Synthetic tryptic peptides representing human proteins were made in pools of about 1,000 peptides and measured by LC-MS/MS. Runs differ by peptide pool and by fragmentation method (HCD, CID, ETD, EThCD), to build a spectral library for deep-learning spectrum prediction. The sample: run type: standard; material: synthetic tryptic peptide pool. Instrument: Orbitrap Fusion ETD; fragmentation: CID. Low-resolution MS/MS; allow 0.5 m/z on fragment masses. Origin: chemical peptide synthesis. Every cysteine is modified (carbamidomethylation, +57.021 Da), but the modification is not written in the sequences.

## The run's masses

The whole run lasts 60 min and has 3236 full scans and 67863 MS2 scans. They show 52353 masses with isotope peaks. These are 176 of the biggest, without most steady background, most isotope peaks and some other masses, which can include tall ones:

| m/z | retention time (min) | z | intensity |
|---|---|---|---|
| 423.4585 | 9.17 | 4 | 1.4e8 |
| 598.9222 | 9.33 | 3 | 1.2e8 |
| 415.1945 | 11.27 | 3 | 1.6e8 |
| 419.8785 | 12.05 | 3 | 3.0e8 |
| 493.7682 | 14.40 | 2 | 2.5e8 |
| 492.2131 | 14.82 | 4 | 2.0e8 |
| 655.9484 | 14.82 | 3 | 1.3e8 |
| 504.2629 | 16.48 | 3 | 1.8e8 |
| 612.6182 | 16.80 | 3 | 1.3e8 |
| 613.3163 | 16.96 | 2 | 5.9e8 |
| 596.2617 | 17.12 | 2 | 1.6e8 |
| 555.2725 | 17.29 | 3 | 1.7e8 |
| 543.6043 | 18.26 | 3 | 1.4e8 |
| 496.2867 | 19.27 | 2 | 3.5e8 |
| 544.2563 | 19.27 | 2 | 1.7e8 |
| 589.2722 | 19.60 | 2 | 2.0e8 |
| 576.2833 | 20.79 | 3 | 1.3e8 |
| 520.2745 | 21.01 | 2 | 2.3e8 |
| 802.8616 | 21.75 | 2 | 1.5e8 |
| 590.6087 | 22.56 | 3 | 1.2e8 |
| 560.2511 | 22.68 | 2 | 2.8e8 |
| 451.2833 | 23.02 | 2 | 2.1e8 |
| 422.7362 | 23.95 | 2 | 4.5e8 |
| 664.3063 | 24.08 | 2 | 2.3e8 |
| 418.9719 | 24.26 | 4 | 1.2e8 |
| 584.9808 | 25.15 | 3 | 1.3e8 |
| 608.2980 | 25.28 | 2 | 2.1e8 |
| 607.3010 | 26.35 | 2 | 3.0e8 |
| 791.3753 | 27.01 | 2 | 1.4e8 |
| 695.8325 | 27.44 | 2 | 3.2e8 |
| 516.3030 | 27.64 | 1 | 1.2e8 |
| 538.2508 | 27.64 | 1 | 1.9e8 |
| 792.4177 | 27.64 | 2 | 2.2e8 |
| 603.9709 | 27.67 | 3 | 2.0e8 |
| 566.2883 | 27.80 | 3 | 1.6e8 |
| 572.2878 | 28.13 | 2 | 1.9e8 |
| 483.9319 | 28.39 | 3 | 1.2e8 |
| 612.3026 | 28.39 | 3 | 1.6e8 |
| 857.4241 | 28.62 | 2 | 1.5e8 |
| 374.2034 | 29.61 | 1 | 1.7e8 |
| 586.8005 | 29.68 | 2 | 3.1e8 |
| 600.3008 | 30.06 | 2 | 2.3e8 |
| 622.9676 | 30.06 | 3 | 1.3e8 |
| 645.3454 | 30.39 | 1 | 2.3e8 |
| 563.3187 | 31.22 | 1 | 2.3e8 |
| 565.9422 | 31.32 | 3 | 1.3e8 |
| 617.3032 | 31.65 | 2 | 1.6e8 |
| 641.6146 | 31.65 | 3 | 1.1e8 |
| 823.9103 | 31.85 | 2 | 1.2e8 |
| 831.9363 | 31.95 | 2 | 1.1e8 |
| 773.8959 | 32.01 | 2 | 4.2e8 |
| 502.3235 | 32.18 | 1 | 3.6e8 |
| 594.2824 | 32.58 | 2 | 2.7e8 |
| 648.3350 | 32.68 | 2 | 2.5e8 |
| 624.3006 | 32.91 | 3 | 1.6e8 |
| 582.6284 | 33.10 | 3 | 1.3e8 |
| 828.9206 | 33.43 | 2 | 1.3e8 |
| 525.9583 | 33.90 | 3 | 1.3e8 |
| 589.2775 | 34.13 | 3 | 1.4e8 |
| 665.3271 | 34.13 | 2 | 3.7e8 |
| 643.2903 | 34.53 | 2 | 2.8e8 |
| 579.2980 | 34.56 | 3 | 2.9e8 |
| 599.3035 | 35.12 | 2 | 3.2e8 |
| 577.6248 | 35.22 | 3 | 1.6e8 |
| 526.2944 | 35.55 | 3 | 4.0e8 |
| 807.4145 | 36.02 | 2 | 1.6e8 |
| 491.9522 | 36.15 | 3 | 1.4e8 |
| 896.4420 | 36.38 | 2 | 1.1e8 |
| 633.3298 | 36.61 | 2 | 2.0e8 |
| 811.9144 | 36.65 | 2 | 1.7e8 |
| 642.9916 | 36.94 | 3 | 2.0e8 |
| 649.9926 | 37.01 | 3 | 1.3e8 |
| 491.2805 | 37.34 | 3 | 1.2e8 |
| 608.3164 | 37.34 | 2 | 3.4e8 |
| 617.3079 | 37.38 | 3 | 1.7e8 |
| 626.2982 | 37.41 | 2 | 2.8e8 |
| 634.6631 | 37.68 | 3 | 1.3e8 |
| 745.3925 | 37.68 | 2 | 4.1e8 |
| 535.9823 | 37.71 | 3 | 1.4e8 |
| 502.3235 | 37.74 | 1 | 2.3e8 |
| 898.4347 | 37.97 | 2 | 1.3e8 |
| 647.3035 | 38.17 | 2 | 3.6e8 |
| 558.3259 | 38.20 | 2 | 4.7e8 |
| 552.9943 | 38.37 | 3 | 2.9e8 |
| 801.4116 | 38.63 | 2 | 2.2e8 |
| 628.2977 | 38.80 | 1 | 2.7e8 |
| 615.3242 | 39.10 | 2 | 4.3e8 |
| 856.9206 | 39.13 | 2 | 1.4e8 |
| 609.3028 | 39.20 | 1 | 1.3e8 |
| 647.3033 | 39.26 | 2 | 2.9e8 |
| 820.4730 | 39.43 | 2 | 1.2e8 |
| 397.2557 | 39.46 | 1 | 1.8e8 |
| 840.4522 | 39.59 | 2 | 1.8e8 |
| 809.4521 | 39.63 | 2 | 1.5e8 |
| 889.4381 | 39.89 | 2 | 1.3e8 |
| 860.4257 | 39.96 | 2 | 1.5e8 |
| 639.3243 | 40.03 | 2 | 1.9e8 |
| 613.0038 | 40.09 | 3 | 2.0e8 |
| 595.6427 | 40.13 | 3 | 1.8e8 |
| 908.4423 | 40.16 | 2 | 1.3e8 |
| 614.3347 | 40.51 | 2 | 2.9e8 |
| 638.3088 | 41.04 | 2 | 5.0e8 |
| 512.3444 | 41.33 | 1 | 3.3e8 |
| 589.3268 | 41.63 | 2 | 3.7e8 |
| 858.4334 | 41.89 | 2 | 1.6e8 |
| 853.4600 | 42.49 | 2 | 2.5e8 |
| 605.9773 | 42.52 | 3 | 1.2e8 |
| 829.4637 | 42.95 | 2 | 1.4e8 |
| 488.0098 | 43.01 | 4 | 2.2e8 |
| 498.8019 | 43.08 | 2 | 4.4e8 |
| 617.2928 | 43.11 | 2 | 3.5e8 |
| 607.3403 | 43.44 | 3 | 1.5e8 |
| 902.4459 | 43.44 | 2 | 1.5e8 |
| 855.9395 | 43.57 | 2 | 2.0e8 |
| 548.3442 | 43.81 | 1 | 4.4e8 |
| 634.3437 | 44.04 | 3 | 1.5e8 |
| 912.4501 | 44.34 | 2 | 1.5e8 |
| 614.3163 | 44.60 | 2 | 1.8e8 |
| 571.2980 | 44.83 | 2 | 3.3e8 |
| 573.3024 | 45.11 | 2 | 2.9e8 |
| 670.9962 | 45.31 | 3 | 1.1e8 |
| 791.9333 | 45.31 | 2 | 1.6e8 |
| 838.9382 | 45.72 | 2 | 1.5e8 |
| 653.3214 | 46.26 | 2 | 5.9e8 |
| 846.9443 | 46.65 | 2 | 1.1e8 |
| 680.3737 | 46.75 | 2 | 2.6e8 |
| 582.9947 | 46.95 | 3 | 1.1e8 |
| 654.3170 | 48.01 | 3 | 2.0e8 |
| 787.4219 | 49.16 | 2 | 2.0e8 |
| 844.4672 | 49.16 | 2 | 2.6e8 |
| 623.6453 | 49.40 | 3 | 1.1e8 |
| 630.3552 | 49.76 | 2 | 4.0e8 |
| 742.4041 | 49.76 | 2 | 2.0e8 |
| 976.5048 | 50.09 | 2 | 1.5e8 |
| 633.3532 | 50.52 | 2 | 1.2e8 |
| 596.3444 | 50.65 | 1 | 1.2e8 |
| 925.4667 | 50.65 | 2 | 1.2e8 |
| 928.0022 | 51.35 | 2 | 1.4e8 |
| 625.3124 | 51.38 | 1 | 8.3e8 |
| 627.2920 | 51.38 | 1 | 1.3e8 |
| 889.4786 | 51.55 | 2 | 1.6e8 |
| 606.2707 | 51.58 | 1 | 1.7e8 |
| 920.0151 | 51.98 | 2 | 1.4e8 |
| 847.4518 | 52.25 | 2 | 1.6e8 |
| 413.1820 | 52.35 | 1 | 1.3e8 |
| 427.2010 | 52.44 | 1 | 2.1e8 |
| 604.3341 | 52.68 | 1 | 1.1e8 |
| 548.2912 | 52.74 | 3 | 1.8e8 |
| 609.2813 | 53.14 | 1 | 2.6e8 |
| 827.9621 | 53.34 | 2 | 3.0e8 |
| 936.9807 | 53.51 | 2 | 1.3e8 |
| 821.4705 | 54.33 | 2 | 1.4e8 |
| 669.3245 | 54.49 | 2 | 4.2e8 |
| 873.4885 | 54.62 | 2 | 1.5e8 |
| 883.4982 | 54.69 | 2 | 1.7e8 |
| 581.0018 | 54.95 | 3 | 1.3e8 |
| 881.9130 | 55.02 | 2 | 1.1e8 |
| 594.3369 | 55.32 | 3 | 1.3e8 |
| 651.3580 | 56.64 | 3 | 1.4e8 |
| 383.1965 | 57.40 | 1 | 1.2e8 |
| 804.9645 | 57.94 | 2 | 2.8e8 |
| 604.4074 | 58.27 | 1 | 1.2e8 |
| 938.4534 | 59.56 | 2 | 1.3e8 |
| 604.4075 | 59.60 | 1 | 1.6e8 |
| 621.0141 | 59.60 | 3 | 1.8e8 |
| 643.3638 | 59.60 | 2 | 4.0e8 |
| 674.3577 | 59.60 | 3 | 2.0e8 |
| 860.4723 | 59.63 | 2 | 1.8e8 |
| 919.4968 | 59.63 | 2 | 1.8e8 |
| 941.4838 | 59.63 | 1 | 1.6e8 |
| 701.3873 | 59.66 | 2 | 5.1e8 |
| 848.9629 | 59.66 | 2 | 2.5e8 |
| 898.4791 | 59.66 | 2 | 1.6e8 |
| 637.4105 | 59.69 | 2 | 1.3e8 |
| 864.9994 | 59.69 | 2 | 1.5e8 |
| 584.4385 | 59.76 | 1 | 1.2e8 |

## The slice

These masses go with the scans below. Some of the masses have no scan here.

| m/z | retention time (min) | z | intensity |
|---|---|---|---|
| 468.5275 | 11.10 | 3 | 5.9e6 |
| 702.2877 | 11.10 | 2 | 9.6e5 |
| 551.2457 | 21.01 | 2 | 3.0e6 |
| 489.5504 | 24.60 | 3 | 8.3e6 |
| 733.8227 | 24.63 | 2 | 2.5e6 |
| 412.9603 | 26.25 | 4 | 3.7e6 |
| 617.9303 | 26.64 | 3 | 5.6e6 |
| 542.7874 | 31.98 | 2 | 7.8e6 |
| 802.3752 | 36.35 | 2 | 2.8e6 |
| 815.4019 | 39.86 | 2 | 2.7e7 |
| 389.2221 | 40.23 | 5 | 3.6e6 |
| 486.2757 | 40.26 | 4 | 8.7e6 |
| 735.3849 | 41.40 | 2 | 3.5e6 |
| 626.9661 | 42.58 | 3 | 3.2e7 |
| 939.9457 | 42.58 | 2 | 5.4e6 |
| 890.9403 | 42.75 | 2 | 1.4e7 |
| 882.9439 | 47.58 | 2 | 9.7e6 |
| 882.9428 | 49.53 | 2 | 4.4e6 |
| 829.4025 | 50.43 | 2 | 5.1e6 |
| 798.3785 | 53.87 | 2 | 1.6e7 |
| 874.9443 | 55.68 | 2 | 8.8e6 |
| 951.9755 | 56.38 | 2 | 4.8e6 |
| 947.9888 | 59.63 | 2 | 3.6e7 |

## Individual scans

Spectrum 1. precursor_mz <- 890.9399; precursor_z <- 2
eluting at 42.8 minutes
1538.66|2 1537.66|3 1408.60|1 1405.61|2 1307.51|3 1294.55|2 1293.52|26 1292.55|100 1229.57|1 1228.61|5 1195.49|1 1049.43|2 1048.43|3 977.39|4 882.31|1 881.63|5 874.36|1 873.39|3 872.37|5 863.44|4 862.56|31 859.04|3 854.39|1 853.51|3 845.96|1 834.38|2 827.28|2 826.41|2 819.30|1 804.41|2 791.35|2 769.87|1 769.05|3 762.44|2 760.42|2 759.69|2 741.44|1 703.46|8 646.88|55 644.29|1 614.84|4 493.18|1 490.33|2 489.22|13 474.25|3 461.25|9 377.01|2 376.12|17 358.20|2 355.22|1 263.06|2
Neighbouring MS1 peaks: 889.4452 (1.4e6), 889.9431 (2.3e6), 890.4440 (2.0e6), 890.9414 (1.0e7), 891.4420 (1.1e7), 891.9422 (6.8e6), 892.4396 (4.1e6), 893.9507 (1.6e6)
Sequence: MMLIPM[Oxidation]ASVM[Oxidation]AVTEPK
Conf.: 99%
Lower-ranked matches: nothing close
Assigned peaks:
b2	263.06
b3	376.12
b3 iso1	377.01
a4	461.25
y4	474.25
b4	489.22
b4 iso1	490.33
y6	644.29
y12^2	646.88
y13^2	703.46
y14^2	759.69
y7	791.35
b7	804.41
y8-H2O	872.37
y9	977.39
y10	1048.43
y10 iso1	1049.43
y12	1292.55
y12 iso1	1293.52
b12	1307.51
y13	1405.61
b13	1408.60
b14	1537.66
b14 iso1	1538.66

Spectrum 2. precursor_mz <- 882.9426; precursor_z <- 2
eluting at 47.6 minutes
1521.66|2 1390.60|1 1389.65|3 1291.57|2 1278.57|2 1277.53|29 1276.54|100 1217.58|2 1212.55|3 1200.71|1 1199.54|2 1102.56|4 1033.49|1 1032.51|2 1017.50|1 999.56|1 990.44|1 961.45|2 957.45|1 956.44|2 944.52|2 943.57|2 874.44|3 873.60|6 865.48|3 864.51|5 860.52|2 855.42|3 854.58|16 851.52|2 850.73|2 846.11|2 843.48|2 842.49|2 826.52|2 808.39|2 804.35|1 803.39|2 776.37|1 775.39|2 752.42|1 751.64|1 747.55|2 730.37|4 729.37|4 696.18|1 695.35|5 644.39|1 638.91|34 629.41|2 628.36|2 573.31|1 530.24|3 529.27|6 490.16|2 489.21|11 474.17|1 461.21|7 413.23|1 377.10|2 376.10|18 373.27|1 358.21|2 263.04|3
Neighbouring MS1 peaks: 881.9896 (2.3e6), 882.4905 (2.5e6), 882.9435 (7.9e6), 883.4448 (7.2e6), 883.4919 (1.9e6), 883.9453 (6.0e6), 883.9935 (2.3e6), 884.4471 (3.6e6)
Compared with scan 1, this peptide measures about 15.99 Da lighter. The peaks in common include that scan's b2, b3, b4 and y4. Moved by the same mass: that scan's b12 to 1291.57, b14 to 1521.66, y7 to 775.39, y9 to 961.45, y12 to 1276.54.
Sequence: MMLIPM[Oxidation]ASVMAVTEPK
Conf.: 99%
Lower-ranked matches: nothing close
Assigned peaks:
b2	263.04
b3-H2O	358.21
b3	376.10
b3 iso1	377.10
a4	461.21
y4	474.17
b4	489.21
b4 iso1	490.16
y5	573.31
y12^2	638.91
y13^2	695.35
y7	775.39
y9-H2O	943.57
y9-NH3	944.52
y9	961.45
b9	990.44
y12	1276.54
y12 iso1	1277.53
b12	1291.57
y13	1389.65
y13 iso1	1390.60
b14	1521.66

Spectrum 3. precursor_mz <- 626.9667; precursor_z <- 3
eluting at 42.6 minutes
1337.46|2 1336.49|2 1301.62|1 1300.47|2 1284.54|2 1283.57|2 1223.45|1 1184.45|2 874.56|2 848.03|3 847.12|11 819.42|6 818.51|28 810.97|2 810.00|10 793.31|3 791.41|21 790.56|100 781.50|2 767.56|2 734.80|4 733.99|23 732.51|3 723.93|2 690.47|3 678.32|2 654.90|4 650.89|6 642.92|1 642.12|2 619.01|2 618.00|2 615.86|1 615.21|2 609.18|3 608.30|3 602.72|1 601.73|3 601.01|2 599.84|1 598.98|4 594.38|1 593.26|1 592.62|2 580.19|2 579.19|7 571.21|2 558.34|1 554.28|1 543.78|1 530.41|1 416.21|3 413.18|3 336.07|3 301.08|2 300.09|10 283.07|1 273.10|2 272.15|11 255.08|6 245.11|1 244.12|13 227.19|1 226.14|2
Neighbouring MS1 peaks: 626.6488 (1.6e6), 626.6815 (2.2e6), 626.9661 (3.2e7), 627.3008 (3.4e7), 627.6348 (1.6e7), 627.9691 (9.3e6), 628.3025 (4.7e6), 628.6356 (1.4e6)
Sequence: WLLSAAHCFDVYGDPK
Conf.: 99%
Lower-ranked matches: nothing close
Assigned peaks:
y2-H2O	226.14
y2	244.12
a2	272.15
b2	300.09
b3	413.18
y4	416.21
y5	579.19
y5 iso1	580.19
b10^2	601.73
b11^2	650.89
y11^2	654.90
y6	678.32
y12^2	690.47
b12^2	732.51
y13^2	733.99
y14-H2O^2	781.50
y14^2	790.56
y7	793.31
b14^2	818.51
y15^2	847.12

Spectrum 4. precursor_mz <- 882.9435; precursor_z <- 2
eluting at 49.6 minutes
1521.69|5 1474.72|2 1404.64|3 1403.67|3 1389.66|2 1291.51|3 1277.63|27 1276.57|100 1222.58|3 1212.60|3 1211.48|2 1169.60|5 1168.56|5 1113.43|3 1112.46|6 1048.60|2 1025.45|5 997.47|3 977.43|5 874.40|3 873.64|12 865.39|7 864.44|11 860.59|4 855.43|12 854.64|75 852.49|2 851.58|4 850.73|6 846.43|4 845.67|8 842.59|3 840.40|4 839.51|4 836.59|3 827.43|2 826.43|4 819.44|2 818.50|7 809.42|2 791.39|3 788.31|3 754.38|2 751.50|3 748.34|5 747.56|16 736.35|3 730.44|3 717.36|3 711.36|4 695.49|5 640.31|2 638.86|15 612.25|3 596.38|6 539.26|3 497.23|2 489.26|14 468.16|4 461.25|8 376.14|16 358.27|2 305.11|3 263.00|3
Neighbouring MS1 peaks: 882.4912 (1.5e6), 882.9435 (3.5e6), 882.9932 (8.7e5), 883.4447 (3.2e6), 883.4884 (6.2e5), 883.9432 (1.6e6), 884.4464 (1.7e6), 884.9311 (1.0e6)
Same precursor as scan 2, but 2 min later. A modification may sit on another residue here, which would move the fragments between the two sites. Shared peaks include that scan's b3, b4, b12, b14, y12, y12^2, y13 and y13^2.
Sequence: MMLIPMASVM[Oxidation]AVTEPK
Conf.: 99%
Lower-ranked matches: nothing close
Assigned peaks:
b2	263.00
b3-H2O	358.27
b3	376.14
a4	461.25
b4	489.26
y12^2	638.86
y13^2	695.49
b6	717.36
b7	788.31
y7	791.39
p-H2O^2	873.64
y9	977.43
y10	1048.60
y12	1276.57
y12 iso1	1277.63
b12	1291.51
y13	1389.66
b14	1521.69

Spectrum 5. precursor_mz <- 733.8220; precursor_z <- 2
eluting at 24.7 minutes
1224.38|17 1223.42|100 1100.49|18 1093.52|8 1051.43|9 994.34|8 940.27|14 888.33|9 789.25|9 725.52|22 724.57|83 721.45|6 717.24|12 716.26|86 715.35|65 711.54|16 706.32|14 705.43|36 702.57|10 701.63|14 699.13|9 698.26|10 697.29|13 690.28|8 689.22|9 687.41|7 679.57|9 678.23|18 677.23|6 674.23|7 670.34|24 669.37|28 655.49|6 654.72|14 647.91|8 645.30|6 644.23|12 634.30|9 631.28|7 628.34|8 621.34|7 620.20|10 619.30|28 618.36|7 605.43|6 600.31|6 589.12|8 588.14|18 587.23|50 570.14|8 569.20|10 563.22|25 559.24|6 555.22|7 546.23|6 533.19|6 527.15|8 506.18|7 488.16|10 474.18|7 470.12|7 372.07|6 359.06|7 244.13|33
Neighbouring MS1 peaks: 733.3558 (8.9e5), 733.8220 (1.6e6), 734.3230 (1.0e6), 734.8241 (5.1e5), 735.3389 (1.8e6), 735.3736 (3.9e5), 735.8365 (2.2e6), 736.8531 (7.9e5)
Against scan 3, this peptide measures about 412.25 Da lighter. The peaks in common include scan 3's y2, y6 and y11^2.
Sequence: SAAHCFDVYGDPK
Conf.: 99%
Lower-ranked matches: nothing close
Assigned peaks:
y2	244.13
y3	359.06
b5	527.15
y10^2	619.30
y11^2	654.72
b6	674.23
y6	678.23
p-H2O^2	724.57
b7	789.25
b8	888.33
y8	940.27
b9	1051.43
y9	1100.49
b11	1223.42
b11 iso1	1224.38

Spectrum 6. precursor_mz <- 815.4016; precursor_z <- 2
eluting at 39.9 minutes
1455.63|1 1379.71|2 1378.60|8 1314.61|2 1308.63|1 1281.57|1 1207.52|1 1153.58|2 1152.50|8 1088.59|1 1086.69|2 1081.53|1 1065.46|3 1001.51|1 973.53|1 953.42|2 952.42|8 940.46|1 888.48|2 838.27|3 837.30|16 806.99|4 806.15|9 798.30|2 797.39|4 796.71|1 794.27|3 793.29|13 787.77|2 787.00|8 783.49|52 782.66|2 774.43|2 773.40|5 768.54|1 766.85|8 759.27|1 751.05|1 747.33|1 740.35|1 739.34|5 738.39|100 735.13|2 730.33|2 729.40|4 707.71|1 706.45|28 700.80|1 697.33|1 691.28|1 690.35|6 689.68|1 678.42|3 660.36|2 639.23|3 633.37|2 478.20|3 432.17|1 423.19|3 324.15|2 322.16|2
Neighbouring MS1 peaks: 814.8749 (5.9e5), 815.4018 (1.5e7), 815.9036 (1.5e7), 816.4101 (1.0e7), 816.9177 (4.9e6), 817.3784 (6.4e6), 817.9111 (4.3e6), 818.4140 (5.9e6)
Sequence: PGPPESLDM[Oxidation]GPLTFR
Conf.: 99%
Lower-ranked matches: nothing close
Assigned peaks:
y2	322.16
y3	423.19
b5	478.20
y5	633.37
b7	678.42
y6	690.35
y6 iso1	691.28
y13-H2O^2	729.40
y13^2	738.39
y14^2	766.85
b8	793.29
b8 iso1	794.27
p-H2O^2	806.15
y7	837.30
y7 iso1	838.27
y8	952.42
y8 iso1	953.42
y9	1065.46
y10	1152.50
y10 iso1	1153.58
b12	1207.52
y12	1378.60
y12 iso1	1379.71
b14	1455.63

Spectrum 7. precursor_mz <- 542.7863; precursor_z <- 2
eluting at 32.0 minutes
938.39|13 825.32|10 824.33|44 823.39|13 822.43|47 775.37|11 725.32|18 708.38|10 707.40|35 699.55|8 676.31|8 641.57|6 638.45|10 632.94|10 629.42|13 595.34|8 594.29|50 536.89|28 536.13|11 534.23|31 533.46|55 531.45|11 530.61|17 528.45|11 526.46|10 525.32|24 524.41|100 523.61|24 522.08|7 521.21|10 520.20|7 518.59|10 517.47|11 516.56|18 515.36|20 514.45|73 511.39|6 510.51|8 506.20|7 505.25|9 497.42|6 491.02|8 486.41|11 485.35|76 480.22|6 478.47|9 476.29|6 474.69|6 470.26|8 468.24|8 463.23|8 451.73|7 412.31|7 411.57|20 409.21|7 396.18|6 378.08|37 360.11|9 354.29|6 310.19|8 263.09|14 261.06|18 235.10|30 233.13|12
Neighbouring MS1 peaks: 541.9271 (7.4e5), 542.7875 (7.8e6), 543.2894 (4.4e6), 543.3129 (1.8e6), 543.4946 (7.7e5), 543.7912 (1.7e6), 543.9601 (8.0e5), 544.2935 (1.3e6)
Sequence: DFDIGKVYK
Conf.: 99%
Lower-ranked matches: nothing close
Assigned peaks:
a2	235.10
b2	263.09
y2	310.19
y6^2	354.29
b3-H2O	360.11
b3	378.08
y3	409.21
y8-H2O^2	476.29
y8^2	485.35
p-H2O^2	533.46
y5	594.29
y5 iso1	595.34
b6	676.31
y6	707.40
y6 iso1	708.38
b7	775.37
y7	822.43
y7 iso1	823.39
b8	938.39

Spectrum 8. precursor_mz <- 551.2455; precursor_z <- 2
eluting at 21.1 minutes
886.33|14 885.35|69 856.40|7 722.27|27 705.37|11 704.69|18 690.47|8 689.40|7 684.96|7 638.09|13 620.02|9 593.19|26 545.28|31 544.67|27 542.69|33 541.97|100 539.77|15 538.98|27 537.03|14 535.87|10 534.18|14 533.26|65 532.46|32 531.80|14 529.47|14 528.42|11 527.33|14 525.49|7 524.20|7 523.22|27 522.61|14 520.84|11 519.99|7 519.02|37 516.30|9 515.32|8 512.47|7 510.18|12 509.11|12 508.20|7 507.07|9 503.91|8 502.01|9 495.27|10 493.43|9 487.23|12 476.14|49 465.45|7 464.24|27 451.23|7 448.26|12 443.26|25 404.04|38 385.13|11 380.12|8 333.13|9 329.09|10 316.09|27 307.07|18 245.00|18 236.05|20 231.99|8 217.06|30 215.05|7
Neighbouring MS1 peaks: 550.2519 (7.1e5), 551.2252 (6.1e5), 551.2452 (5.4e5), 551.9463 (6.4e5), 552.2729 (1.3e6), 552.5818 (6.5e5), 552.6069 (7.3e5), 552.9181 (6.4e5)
Sequence: TDYEEGLM[Oxidation]K
Conf.: 90%
Lower-ranked matches: nothing close
Assigned peaks:
b2	217.06
b3	380.12
y7^2	443.26
y4	464.24
b4	509.11
p-H2O^2	541.97
y5	593.19
b5	638.09
y6	722.27
y7	885.35
y7 iso1	886.33

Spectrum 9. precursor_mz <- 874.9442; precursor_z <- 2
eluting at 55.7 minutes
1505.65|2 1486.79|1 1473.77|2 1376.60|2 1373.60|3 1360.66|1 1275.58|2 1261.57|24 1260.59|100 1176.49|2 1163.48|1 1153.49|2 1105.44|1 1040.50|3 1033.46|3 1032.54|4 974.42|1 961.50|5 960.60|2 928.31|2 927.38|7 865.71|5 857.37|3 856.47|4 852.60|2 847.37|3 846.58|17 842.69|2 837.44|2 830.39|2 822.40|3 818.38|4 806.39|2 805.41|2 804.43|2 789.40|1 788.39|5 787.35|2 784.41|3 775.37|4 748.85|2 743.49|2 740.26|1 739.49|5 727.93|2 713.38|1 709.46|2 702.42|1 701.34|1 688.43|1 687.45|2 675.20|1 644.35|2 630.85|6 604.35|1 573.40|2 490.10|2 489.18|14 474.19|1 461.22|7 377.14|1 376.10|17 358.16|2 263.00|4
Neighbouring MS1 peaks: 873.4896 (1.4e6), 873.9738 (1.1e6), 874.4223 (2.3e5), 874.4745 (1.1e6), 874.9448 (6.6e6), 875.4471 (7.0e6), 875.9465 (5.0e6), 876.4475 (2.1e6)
Against scan 2, the neutral mass is about 16.00 Da lighter. Recurring here: that scan's b2, b3, b4, y4, y7 and y9. Shifted by that mass, divided by the ion's charge: scan 2's b9 to 974.42, b12 to 1275.58, b14 to 1505.65, y12 to 1260.59, y12^2 to 630.85.
Sequence: MMLIPMASVMAVTEPK
Conf.: 99%
Lower-ranked matches: nothing close
Assigned peaks:
b2	263.00
b3	376.10
b3 iso1	377.14
a4	461.22
y4	474.19
b4	489.18
b4 iso1	490.10
y12^2	630.85
y6	644.35
y13^2	687.45
y7	775.37
b7	788.39
b7 iso1	789.40
y8-H2O	856.47
y9	961.50
b9	974.42
y10	1032.54
b10	1105.44
b11	1176.49
y12	1260.59
y12 iso1	1261.57
b12	1275.58
y13	1373.60
b13	1376.60
b14	1505.65

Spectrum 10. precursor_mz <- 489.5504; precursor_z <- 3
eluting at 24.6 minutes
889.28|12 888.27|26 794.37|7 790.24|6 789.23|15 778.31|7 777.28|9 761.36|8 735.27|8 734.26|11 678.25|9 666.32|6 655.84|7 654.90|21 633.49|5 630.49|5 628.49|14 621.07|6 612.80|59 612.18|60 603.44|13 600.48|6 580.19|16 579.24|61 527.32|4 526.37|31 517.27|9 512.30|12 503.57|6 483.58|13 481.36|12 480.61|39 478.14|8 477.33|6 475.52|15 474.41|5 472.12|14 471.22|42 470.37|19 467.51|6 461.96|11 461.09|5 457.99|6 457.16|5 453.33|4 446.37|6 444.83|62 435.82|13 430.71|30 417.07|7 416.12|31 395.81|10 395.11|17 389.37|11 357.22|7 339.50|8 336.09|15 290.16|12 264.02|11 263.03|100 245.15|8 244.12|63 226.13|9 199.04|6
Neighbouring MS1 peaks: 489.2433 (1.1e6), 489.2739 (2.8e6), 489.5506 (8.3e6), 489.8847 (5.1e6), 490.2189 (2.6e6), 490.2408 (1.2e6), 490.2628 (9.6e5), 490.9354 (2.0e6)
The same neutral mass as scan 5, in a different charge state and at about the same time. Recurring here: scan 5's b7, b8, y2, y6 and y11^2.
Sequence: SAAHCFDVYGDPK
Conf.: 99%
Lower-ranked matches: nothing close
Assigned peaks:
y2-H2O	226.13
y2	244.12
y5^2	290.16
y6^2	339.50
b7^2	395.11
y4	416.12
y4 iso1	417.07
b8-H2O^2	435.82
b8^2	444.83
y8^2	471.22
p-H2O^3	483.58
b9-H2O^2	517.27
b9^2	526.37
y5	579.24
y5 iso1	580.19
b11^2	612.18
y11^2	654.90
y6	678.25
b7	789.23
b7 iso1	790.24
b8	888.27
b8 iso1	889.28

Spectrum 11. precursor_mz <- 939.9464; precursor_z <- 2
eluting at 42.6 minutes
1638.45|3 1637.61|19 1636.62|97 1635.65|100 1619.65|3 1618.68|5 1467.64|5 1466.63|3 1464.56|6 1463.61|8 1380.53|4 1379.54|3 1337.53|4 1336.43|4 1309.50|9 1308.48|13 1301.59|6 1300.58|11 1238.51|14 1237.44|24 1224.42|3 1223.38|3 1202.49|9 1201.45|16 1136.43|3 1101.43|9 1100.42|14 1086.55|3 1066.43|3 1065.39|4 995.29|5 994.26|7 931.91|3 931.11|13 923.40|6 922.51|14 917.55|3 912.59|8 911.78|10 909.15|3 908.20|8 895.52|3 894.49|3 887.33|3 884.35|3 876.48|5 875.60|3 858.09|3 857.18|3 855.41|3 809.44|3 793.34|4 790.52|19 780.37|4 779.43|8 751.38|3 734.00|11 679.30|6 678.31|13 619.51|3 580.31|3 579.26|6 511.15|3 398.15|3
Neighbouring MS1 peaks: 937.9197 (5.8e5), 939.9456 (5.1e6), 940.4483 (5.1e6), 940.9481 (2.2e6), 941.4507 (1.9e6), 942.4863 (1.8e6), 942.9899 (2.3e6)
Same neutral mass as scan 3, at another charge and at about the same time. The peaks in common include scan 3's y5, y6, y7, y13^2 and y14^2.
Sequence: WLLSAAHCFDVYGDPK
Conf.: 99%
Lower-ranked matches: nothing close
Assigned peaks:
y4-H2O	398.15
y5	579.26
y5 iso1	580.31
y6	678.31
y6 iso1	679.30
y13^2	734.00
a7	751.38
b7	779.43
b7 iso1	780.37
y14^2	790.52
y7	793.34
p-H2O^2	931.11
b9	1086.55
y9	1100.42
y9 iso1	1101.43
b10	1201.45
b10 iso1	1202.49
y10	1237.44
y10 iso1	1238.51
b11	1300.58
b11 iso1	1301.59
y11	1308.48
y11 iso1	1309.50
y12	1379.54
b12	1463.61
b12 iso1	1464.56
y13	1466.63
b14-NH3	1618.68
b14-NH3 iso1	1619.65
b14	1635.65
b14 iso1	1636.62

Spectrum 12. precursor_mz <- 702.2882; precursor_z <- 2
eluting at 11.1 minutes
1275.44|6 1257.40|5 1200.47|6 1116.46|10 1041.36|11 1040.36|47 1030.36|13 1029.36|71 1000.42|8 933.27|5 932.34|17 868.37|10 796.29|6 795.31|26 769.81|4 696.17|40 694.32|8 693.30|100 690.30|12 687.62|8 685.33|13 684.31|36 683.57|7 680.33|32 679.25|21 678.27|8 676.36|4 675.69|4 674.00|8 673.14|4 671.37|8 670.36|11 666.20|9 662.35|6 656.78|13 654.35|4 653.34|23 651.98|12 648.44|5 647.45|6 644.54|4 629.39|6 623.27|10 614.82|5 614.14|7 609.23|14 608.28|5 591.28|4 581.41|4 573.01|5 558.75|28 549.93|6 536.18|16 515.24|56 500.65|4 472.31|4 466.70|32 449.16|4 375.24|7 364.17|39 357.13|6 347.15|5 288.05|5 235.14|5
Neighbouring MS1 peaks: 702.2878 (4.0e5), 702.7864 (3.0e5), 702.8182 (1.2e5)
Sequence: TGESPHVCGDCGK
Conf.: 99%
Lower-ranked matches: nothing close
Assigned peaks:
b3	288.05
b4-H2O	357.13
y3	364.17
b4	375.24
y8^2	466.70
b5	472.31
y9^2	515.24
y5	536.18
y10^2	558.75
b6-H2O	591.28
b6	609.23
y11^2	623.27
y12^2	651.98
y6-H2O	678.27
y6-NH3	679.25
a7	680.33
b7-H2O	690.30
p-H2O^2	693.30
y6	696.17
y7	795.31
y7 iso1	796.29
b8	868.37
y8	932.34
y8 iso1	933.27
y9	1029.36
y9 iso1	1030.36
b10	1040.36
b10 iso1	1041.36
y10	1116.46
b11	1200.47
b12	1257.40

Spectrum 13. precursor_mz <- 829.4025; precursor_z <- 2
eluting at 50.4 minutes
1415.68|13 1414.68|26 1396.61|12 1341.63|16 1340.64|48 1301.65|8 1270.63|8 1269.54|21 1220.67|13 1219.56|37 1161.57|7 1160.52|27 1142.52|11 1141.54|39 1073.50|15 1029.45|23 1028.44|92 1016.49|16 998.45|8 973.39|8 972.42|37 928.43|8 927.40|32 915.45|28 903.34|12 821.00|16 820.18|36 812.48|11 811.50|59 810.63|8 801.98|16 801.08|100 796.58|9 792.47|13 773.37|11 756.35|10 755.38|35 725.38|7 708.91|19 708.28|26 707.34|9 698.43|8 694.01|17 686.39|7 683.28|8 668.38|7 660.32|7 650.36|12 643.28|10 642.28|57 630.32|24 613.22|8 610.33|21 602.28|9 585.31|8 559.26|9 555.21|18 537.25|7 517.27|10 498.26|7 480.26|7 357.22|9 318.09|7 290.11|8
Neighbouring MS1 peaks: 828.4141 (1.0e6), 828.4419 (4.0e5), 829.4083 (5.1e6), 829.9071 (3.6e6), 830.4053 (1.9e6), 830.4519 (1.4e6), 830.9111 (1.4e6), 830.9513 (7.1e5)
Sequence: WMAQITTAISCFTK
Conf.: 90%
Lower-ranked matches: nothing close
Assigned peaks:
a2	290.11
b2	318.09
b4	517.27
y4-H2O	537.25
y4	555.21
a5	602.28
b5-NH3	613.22
b5	630.32
y5	642.28
y5 iso1	643.28
y6	755.38
y6 iso1	756.35
p-H2O^2	820.18
b8	903.34
y8	927.40
y8 iso1	928.43
b9-H2O	998.45
b9	1016.49
y9	1028.44
y9 iso1	1029.45
y10	1141.54
y10 iso1	1142.52
y11	1269.54
y11 iso1	1270.63
y12	1340.64
y12 iso1	1341.63

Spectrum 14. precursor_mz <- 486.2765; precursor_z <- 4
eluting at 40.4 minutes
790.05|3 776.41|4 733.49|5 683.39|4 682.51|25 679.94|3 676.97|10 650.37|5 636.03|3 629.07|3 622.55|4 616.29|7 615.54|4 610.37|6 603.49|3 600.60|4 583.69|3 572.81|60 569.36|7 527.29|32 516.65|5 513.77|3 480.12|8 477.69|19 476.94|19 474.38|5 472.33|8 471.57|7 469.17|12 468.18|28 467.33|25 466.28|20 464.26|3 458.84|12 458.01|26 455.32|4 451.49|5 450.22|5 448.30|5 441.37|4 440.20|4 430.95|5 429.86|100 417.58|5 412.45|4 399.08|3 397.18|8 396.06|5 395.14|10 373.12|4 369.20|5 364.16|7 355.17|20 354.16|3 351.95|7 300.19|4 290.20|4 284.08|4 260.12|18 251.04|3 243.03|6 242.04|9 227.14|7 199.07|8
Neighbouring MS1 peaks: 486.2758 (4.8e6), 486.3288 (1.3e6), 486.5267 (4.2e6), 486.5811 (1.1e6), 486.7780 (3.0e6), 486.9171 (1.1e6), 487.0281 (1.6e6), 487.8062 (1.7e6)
Sequence: LLHLIWIHAEHLAGYR
Conf.: 99%
Lower-ranked matches: nothing close
Assigned peaks:
a2	199.07
b2	227.14
b3	364.16
y3	395.14
y4	466.28
y9^2	527.29
y14^3	572.81
y11^2	676.97
b11^2	682.51
b6	776.41

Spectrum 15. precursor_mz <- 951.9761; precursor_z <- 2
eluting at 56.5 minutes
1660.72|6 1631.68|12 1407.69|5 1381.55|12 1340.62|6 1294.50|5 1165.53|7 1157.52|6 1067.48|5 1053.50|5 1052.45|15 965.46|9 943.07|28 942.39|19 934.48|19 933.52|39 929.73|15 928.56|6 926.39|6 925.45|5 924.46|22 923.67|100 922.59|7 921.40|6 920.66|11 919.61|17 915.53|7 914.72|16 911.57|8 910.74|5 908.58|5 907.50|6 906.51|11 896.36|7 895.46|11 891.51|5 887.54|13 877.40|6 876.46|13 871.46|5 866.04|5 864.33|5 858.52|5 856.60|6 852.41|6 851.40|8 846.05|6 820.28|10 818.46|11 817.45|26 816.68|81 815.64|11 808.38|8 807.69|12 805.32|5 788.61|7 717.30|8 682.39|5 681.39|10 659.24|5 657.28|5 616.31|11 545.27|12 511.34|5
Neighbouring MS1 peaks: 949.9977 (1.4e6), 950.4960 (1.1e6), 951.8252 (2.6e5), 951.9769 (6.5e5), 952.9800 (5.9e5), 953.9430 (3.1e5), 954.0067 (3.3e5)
Sequence: NFSFLEISFTTACIPR
Conf.: 99%
Lower-ranked matches: nothing close
Assigned peaks:
y4	545.27
y5	616.31
y6	717.30
b7	851.40
b8-NH3	921.40
p-H2O^2	943.07
y8	965.46
y9	1052.45
y9 iso1	1053.50
b9-H2O	1067.48
y10	1165.53
y11	1294.50
b12-H2O	1340.62
y12	1407.69
b14	1631.68

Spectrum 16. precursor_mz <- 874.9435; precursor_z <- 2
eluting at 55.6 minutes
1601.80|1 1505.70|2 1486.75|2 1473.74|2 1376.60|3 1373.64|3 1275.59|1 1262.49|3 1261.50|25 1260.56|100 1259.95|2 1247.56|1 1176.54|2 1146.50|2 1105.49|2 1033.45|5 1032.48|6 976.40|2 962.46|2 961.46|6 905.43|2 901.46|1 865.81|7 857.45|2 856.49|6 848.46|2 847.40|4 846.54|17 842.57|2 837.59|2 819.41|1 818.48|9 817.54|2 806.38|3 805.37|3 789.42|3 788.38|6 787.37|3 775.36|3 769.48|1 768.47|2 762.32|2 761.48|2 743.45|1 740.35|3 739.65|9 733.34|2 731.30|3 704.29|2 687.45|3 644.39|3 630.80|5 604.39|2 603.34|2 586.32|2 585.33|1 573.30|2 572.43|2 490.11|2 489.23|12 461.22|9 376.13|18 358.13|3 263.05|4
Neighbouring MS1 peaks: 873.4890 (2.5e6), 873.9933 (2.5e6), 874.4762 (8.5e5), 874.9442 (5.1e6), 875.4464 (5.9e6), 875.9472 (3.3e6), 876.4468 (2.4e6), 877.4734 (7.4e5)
Same precursor as scan 9 and at about the same time. Shared peaks include that scan's y6, y7, y9, y10, y12, y12^2, y13 and y13^2.
Sequence: MMLIPMASVMAVTEPK
Conf.: 99%
Lower-ranked matches: nothing close
Assigned peaks:
b2	263.05
b3-H2O	358.13
b3	376.13
a4	461.22
b4	489.23
b4 iso1	490.11
y5	573.30
b5	586.32
y12^2	630.80
y6	644.39
y13^2	687.45
y7	775.36
b7	788.38
b7 iso1	789.42
y8-H2O	856.49
p-H2O^2	865.81
y9	961.46
y9 iso1	962.46
y10	1032.48
b10	1105.49
b11	1176.54
y12	1260.56
y12 iso1	1261.50
b12	1275.59
y13	1373.64
b13	1376.60
y14	1486.75
b14	1505.70

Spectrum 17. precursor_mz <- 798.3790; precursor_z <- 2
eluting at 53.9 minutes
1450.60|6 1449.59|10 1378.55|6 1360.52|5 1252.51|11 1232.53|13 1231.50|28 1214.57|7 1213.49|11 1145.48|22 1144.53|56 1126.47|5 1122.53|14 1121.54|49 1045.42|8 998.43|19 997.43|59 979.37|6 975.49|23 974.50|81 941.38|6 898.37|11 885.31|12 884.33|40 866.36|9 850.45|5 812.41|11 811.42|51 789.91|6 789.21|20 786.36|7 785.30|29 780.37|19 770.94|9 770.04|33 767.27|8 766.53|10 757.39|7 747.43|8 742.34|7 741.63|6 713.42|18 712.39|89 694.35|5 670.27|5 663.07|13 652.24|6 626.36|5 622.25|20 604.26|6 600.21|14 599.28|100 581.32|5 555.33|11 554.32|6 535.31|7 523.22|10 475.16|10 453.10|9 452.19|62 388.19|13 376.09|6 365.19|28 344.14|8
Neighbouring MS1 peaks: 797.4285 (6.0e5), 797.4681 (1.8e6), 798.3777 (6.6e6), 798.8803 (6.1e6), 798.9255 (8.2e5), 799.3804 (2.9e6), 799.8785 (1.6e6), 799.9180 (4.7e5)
Sequence: VDEMFYVLFSM[Oxidation]AK
Conf.: 99%
Lower-ranked matches: nothing close
Assigned peaks:
b3	344.14
y3	365.19
y4	452.19
y4 iso1	453.10
b4	475.16
y5-H2O	581.32
y5	599.28
y5 iso1	600.21
b5-H2O	604.26
b5	622.25
y6-H2O	694.35
y6	712.39
y6 iso1	713.42
a6	757.39
b6-H2O	767.27
b6	785.30
b6 iso1	786.36
p-H2O^2	789.21
y7	811.42
y7 iso1	812.41
b7-H2O	866.36
b7	884.33
b7 iso1	885.31
y8	974.50
y8 iso1	975.49
b8-H2O	979.37
b8	997.43
b8 iso1	998.43
y9	1121.54
y9 iso1	1122.53
b9-H2O	1126.47
b9	1144.53
b9 iso1	1145.48
b10-H2O	1213.49
b10	1231.50
b10 iso1	1232.53
y10	1252.51
b11-H2O	1360.52
b11	1378.55
b12	1449.59
b12 iso1	1450.60

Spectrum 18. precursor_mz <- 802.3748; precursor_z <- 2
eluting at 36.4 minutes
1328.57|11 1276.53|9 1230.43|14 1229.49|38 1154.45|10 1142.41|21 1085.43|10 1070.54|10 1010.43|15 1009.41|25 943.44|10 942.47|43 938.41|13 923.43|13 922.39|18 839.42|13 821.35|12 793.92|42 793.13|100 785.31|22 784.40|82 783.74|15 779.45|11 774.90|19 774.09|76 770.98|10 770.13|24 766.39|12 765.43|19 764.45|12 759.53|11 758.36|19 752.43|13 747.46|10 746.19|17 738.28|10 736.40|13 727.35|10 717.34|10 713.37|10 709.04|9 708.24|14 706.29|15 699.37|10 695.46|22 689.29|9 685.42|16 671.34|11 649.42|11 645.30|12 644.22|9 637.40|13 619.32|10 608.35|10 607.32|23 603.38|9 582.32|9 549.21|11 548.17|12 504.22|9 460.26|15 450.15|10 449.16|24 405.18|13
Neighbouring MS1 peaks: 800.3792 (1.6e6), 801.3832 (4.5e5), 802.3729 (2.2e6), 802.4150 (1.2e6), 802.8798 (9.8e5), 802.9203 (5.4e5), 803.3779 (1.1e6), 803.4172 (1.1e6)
Sequence: TSSVSGM[Oxidation]TTEFWVR
Conf.: 99%
Lower-ranked matches: nothing close
Assigned peaks:
y3	460.26
y4	607.32
y4 iso1	608.35
y5	736.40
p-H2O^2	793.13
y7	938.41
y8	1085.43
y9	1142.41
y10	1229.49
y10 iso1	1230.43
y11	1328.57

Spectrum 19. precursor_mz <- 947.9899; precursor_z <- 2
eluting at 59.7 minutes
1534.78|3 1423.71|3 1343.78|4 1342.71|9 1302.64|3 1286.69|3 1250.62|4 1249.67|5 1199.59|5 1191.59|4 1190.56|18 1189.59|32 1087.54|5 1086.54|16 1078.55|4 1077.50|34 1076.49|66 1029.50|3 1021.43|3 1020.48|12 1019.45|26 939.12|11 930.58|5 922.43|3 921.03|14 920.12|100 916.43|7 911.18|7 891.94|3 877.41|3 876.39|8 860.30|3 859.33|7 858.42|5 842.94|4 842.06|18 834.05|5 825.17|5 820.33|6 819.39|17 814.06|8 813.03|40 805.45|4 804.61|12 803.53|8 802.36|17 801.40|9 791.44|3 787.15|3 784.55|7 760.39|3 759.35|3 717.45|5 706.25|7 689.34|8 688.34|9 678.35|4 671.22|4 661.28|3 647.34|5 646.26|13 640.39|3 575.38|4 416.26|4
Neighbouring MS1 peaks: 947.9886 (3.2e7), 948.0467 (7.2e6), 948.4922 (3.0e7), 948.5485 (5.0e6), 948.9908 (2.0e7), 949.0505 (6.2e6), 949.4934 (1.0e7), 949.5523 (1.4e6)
Sequence: DIYNSILGPYLGDIWR
Conf.: 99%
Lower-ranked matches: nothing close
Assigned peaks:
y5	646.26
y5 iso1	647.34
a6	678.35
b6-H2O	688.34
b6	706.25
y6	759.35
a7	791.44
b7-H2O	801.40
b7-NH3	802.36
b7-NH3 iso1	803.53
b7	819.39
b7 iso1	820.33
y14^2	834.05
b8-H2O	858.42
b8-NH3	859.33
b8-NH3 iso1	860.30
b8	876.39
b8 iso1	877.41
y7	922.43
p-H2O^2	939.12
y8	1019.45
y8 iso1	1020.48
y9	1076.49
y9 iso1	1077.50
y10	1189.59
y10 iso1	1190.56
b11	1249.67
b11 iso1	1250.62
y11	1302.64
b14	1534.78

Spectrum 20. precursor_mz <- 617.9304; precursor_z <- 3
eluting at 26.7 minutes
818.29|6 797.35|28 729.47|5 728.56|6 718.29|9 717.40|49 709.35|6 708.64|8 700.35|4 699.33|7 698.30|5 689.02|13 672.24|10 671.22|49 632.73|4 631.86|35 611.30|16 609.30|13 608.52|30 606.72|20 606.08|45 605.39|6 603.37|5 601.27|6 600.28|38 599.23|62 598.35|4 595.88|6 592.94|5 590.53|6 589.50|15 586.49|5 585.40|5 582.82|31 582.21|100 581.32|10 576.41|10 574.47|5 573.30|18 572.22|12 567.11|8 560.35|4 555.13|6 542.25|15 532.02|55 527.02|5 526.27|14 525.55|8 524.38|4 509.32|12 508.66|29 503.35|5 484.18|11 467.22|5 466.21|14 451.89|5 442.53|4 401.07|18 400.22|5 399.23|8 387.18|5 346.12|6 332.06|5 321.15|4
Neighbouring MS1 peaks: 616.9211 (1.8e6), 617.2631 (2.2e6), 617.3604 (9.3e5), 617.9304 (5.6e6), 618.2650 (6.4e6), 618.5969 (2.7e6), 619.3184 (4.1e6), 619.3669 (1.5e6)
Sequence: EECGNVFNECSHLTR
Conf.: 99%
Lower-ranked matches: nothing close
Assigned peaks:
b3-H2O	401.07
y7^2	451.89
y8^2	508.66
y4	526.27
y13^3	532.02
b5-H2O	572.22
y9-H2O^2 or b5-NH3	573.30
y9^2	582.21
b10-H2O^2	611.30
y10^2	631.86
b6-H2O	671.22
y11^2	689.02
y12^2	717.40
y13^2	797.35

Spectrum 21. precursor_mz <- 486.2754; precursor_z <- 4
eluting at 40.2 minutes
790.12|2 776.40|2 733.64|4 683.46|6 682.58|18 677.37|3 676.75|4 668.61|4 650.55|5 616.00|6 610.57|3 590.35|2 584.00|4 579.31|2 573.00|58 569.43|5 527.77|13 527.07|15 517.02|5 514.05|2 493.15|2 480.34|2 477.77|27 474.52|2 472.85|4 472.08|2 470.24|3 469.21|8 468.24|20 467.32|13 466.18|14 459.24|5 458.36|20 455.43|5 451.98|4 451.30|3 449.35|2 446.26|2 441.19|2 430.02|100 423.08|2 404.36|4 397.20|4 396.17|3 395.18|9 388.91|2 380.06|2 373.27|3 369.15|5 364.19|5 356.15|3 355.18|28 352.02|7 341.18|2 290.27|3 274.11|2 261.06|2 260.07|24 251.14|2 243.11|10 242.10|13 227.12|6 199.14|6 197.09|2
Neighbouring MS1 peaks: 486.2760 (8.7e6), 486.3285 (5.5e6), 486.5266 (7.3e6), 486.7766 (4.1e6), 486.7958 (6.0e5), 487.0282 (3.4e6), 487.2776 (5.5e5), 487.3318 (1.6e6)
Same precursor as scan 14 and at about the same time. Recurring here: that scan's b2, b3, b6, b11^2, y3, y4 and y14^3.
Sequence: LLHLIWIHAEHLAGYR
Conf.: 99%
Lower-ranked matches: nothing close
Assigned peaks:
a2	199.14
b2	227.12
b3	364.19
y3	395.18
y3 iso1	396.17
y4	466.18
y13^3 or y9^2	527.07
y14^3	573.00
y5	579.31
b5	590.35
b11^2	682.58
b6	776.40

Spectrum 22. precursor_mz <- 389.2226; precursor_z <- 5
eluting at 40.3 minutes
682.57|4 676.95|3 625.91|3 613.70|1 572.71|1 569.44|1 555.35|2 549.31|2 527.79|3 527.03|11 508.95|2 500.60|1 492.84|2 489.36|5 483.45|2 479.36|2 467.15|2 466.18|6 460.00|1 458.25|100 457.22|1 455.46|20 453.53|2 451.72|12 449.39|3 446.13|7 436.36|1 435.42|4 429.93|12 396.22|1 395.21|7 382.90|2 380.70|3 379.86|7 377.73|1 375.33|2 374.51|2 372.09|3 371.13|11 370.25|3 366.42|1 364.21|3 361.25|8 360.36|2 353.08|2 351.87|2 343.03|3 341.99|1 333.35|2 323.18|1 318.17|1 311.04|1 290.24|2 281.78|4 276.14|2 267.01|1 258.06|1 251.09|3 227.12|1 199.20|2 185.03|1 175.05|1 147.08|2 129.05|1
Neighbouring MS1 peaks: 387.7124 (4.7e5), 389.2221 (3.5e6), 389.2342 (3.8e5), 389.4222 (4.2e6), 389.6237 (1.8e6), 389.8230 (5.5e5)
Same neutral mass as scan 14, in a different charge state and at about the same time. Shared peaks include scan 14's b3, b11^2, y3, y4 and y11^2.
Sequence: LLHLIWIHAEHLAGYR
Conf.: 99%
Lower-ranked matches: nothing close
Assigned peaks:
a2	199.20
b3	364.21
y3	395.21
y3 iso1	396.22
y11^3	451.72
b11^3	455.46
y8^2	458.25
y4	466.18
y4 iso1	467.15
y13^3 or y9^2	527.03
y11^2	676.95
b11^2	682.57

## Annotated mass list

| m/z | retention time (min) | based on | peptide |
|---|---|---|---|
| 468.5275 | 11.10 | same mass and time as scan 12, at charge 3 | TGESPHVCGDCGK |
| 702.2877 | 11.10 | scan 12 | TGESPHVCGDCGK |
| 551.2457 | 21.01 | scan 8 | TDYEEGLM[Oxidation]K |
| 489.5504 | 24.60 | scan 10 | SAAHCFDVYGDPK |
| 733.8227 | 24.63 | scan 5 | SAAHCFDVYGDPK |
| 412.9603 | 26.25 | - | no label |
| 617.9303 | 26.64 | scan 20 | EECGNVFNECSHLTR |
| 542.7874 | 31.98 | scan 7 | DFDIGKVYK |
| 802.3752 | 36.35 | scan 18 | TSSVSGM[Oxidation]TTEFWVR |
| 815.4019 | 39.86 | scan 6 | PGPPESLDM[Oxidation]GPLTFR |
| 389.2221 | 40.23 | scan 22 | LLHLIWIHAEHLAGYR |
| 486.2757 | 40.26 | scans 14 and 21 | LLHLIWIHAEHLAGYR |
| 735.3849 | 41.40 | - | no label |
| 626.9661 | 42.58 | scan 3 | WLLSAAHCFDVYGDPK |
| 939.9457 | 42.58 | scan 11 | WLLSAAHCFDVYGDPK |
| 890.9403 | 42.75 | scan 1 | MMLIPM[Oxidation]ASVM[Oxidation]AVTEPK |
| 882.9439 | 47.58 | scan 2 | MMLIPM[Oxidation]ASVMAVTEPK |
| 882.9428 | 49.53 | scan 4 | MMLIPMASVM[Oxidation]AVTEPK |
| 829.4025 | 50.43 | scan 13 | WMAQITTAISCFTK |
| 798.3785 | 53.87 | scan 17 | VDEMFYVLFSM[Oxidation]AK |
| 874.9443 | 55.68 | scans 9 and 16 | MMLIPMASVMAVTEPK |
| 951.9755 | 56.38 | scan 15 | NFSFLEISFTTACIPR |
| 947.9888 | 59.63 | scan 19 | DIYNSILGPYLGDIWR |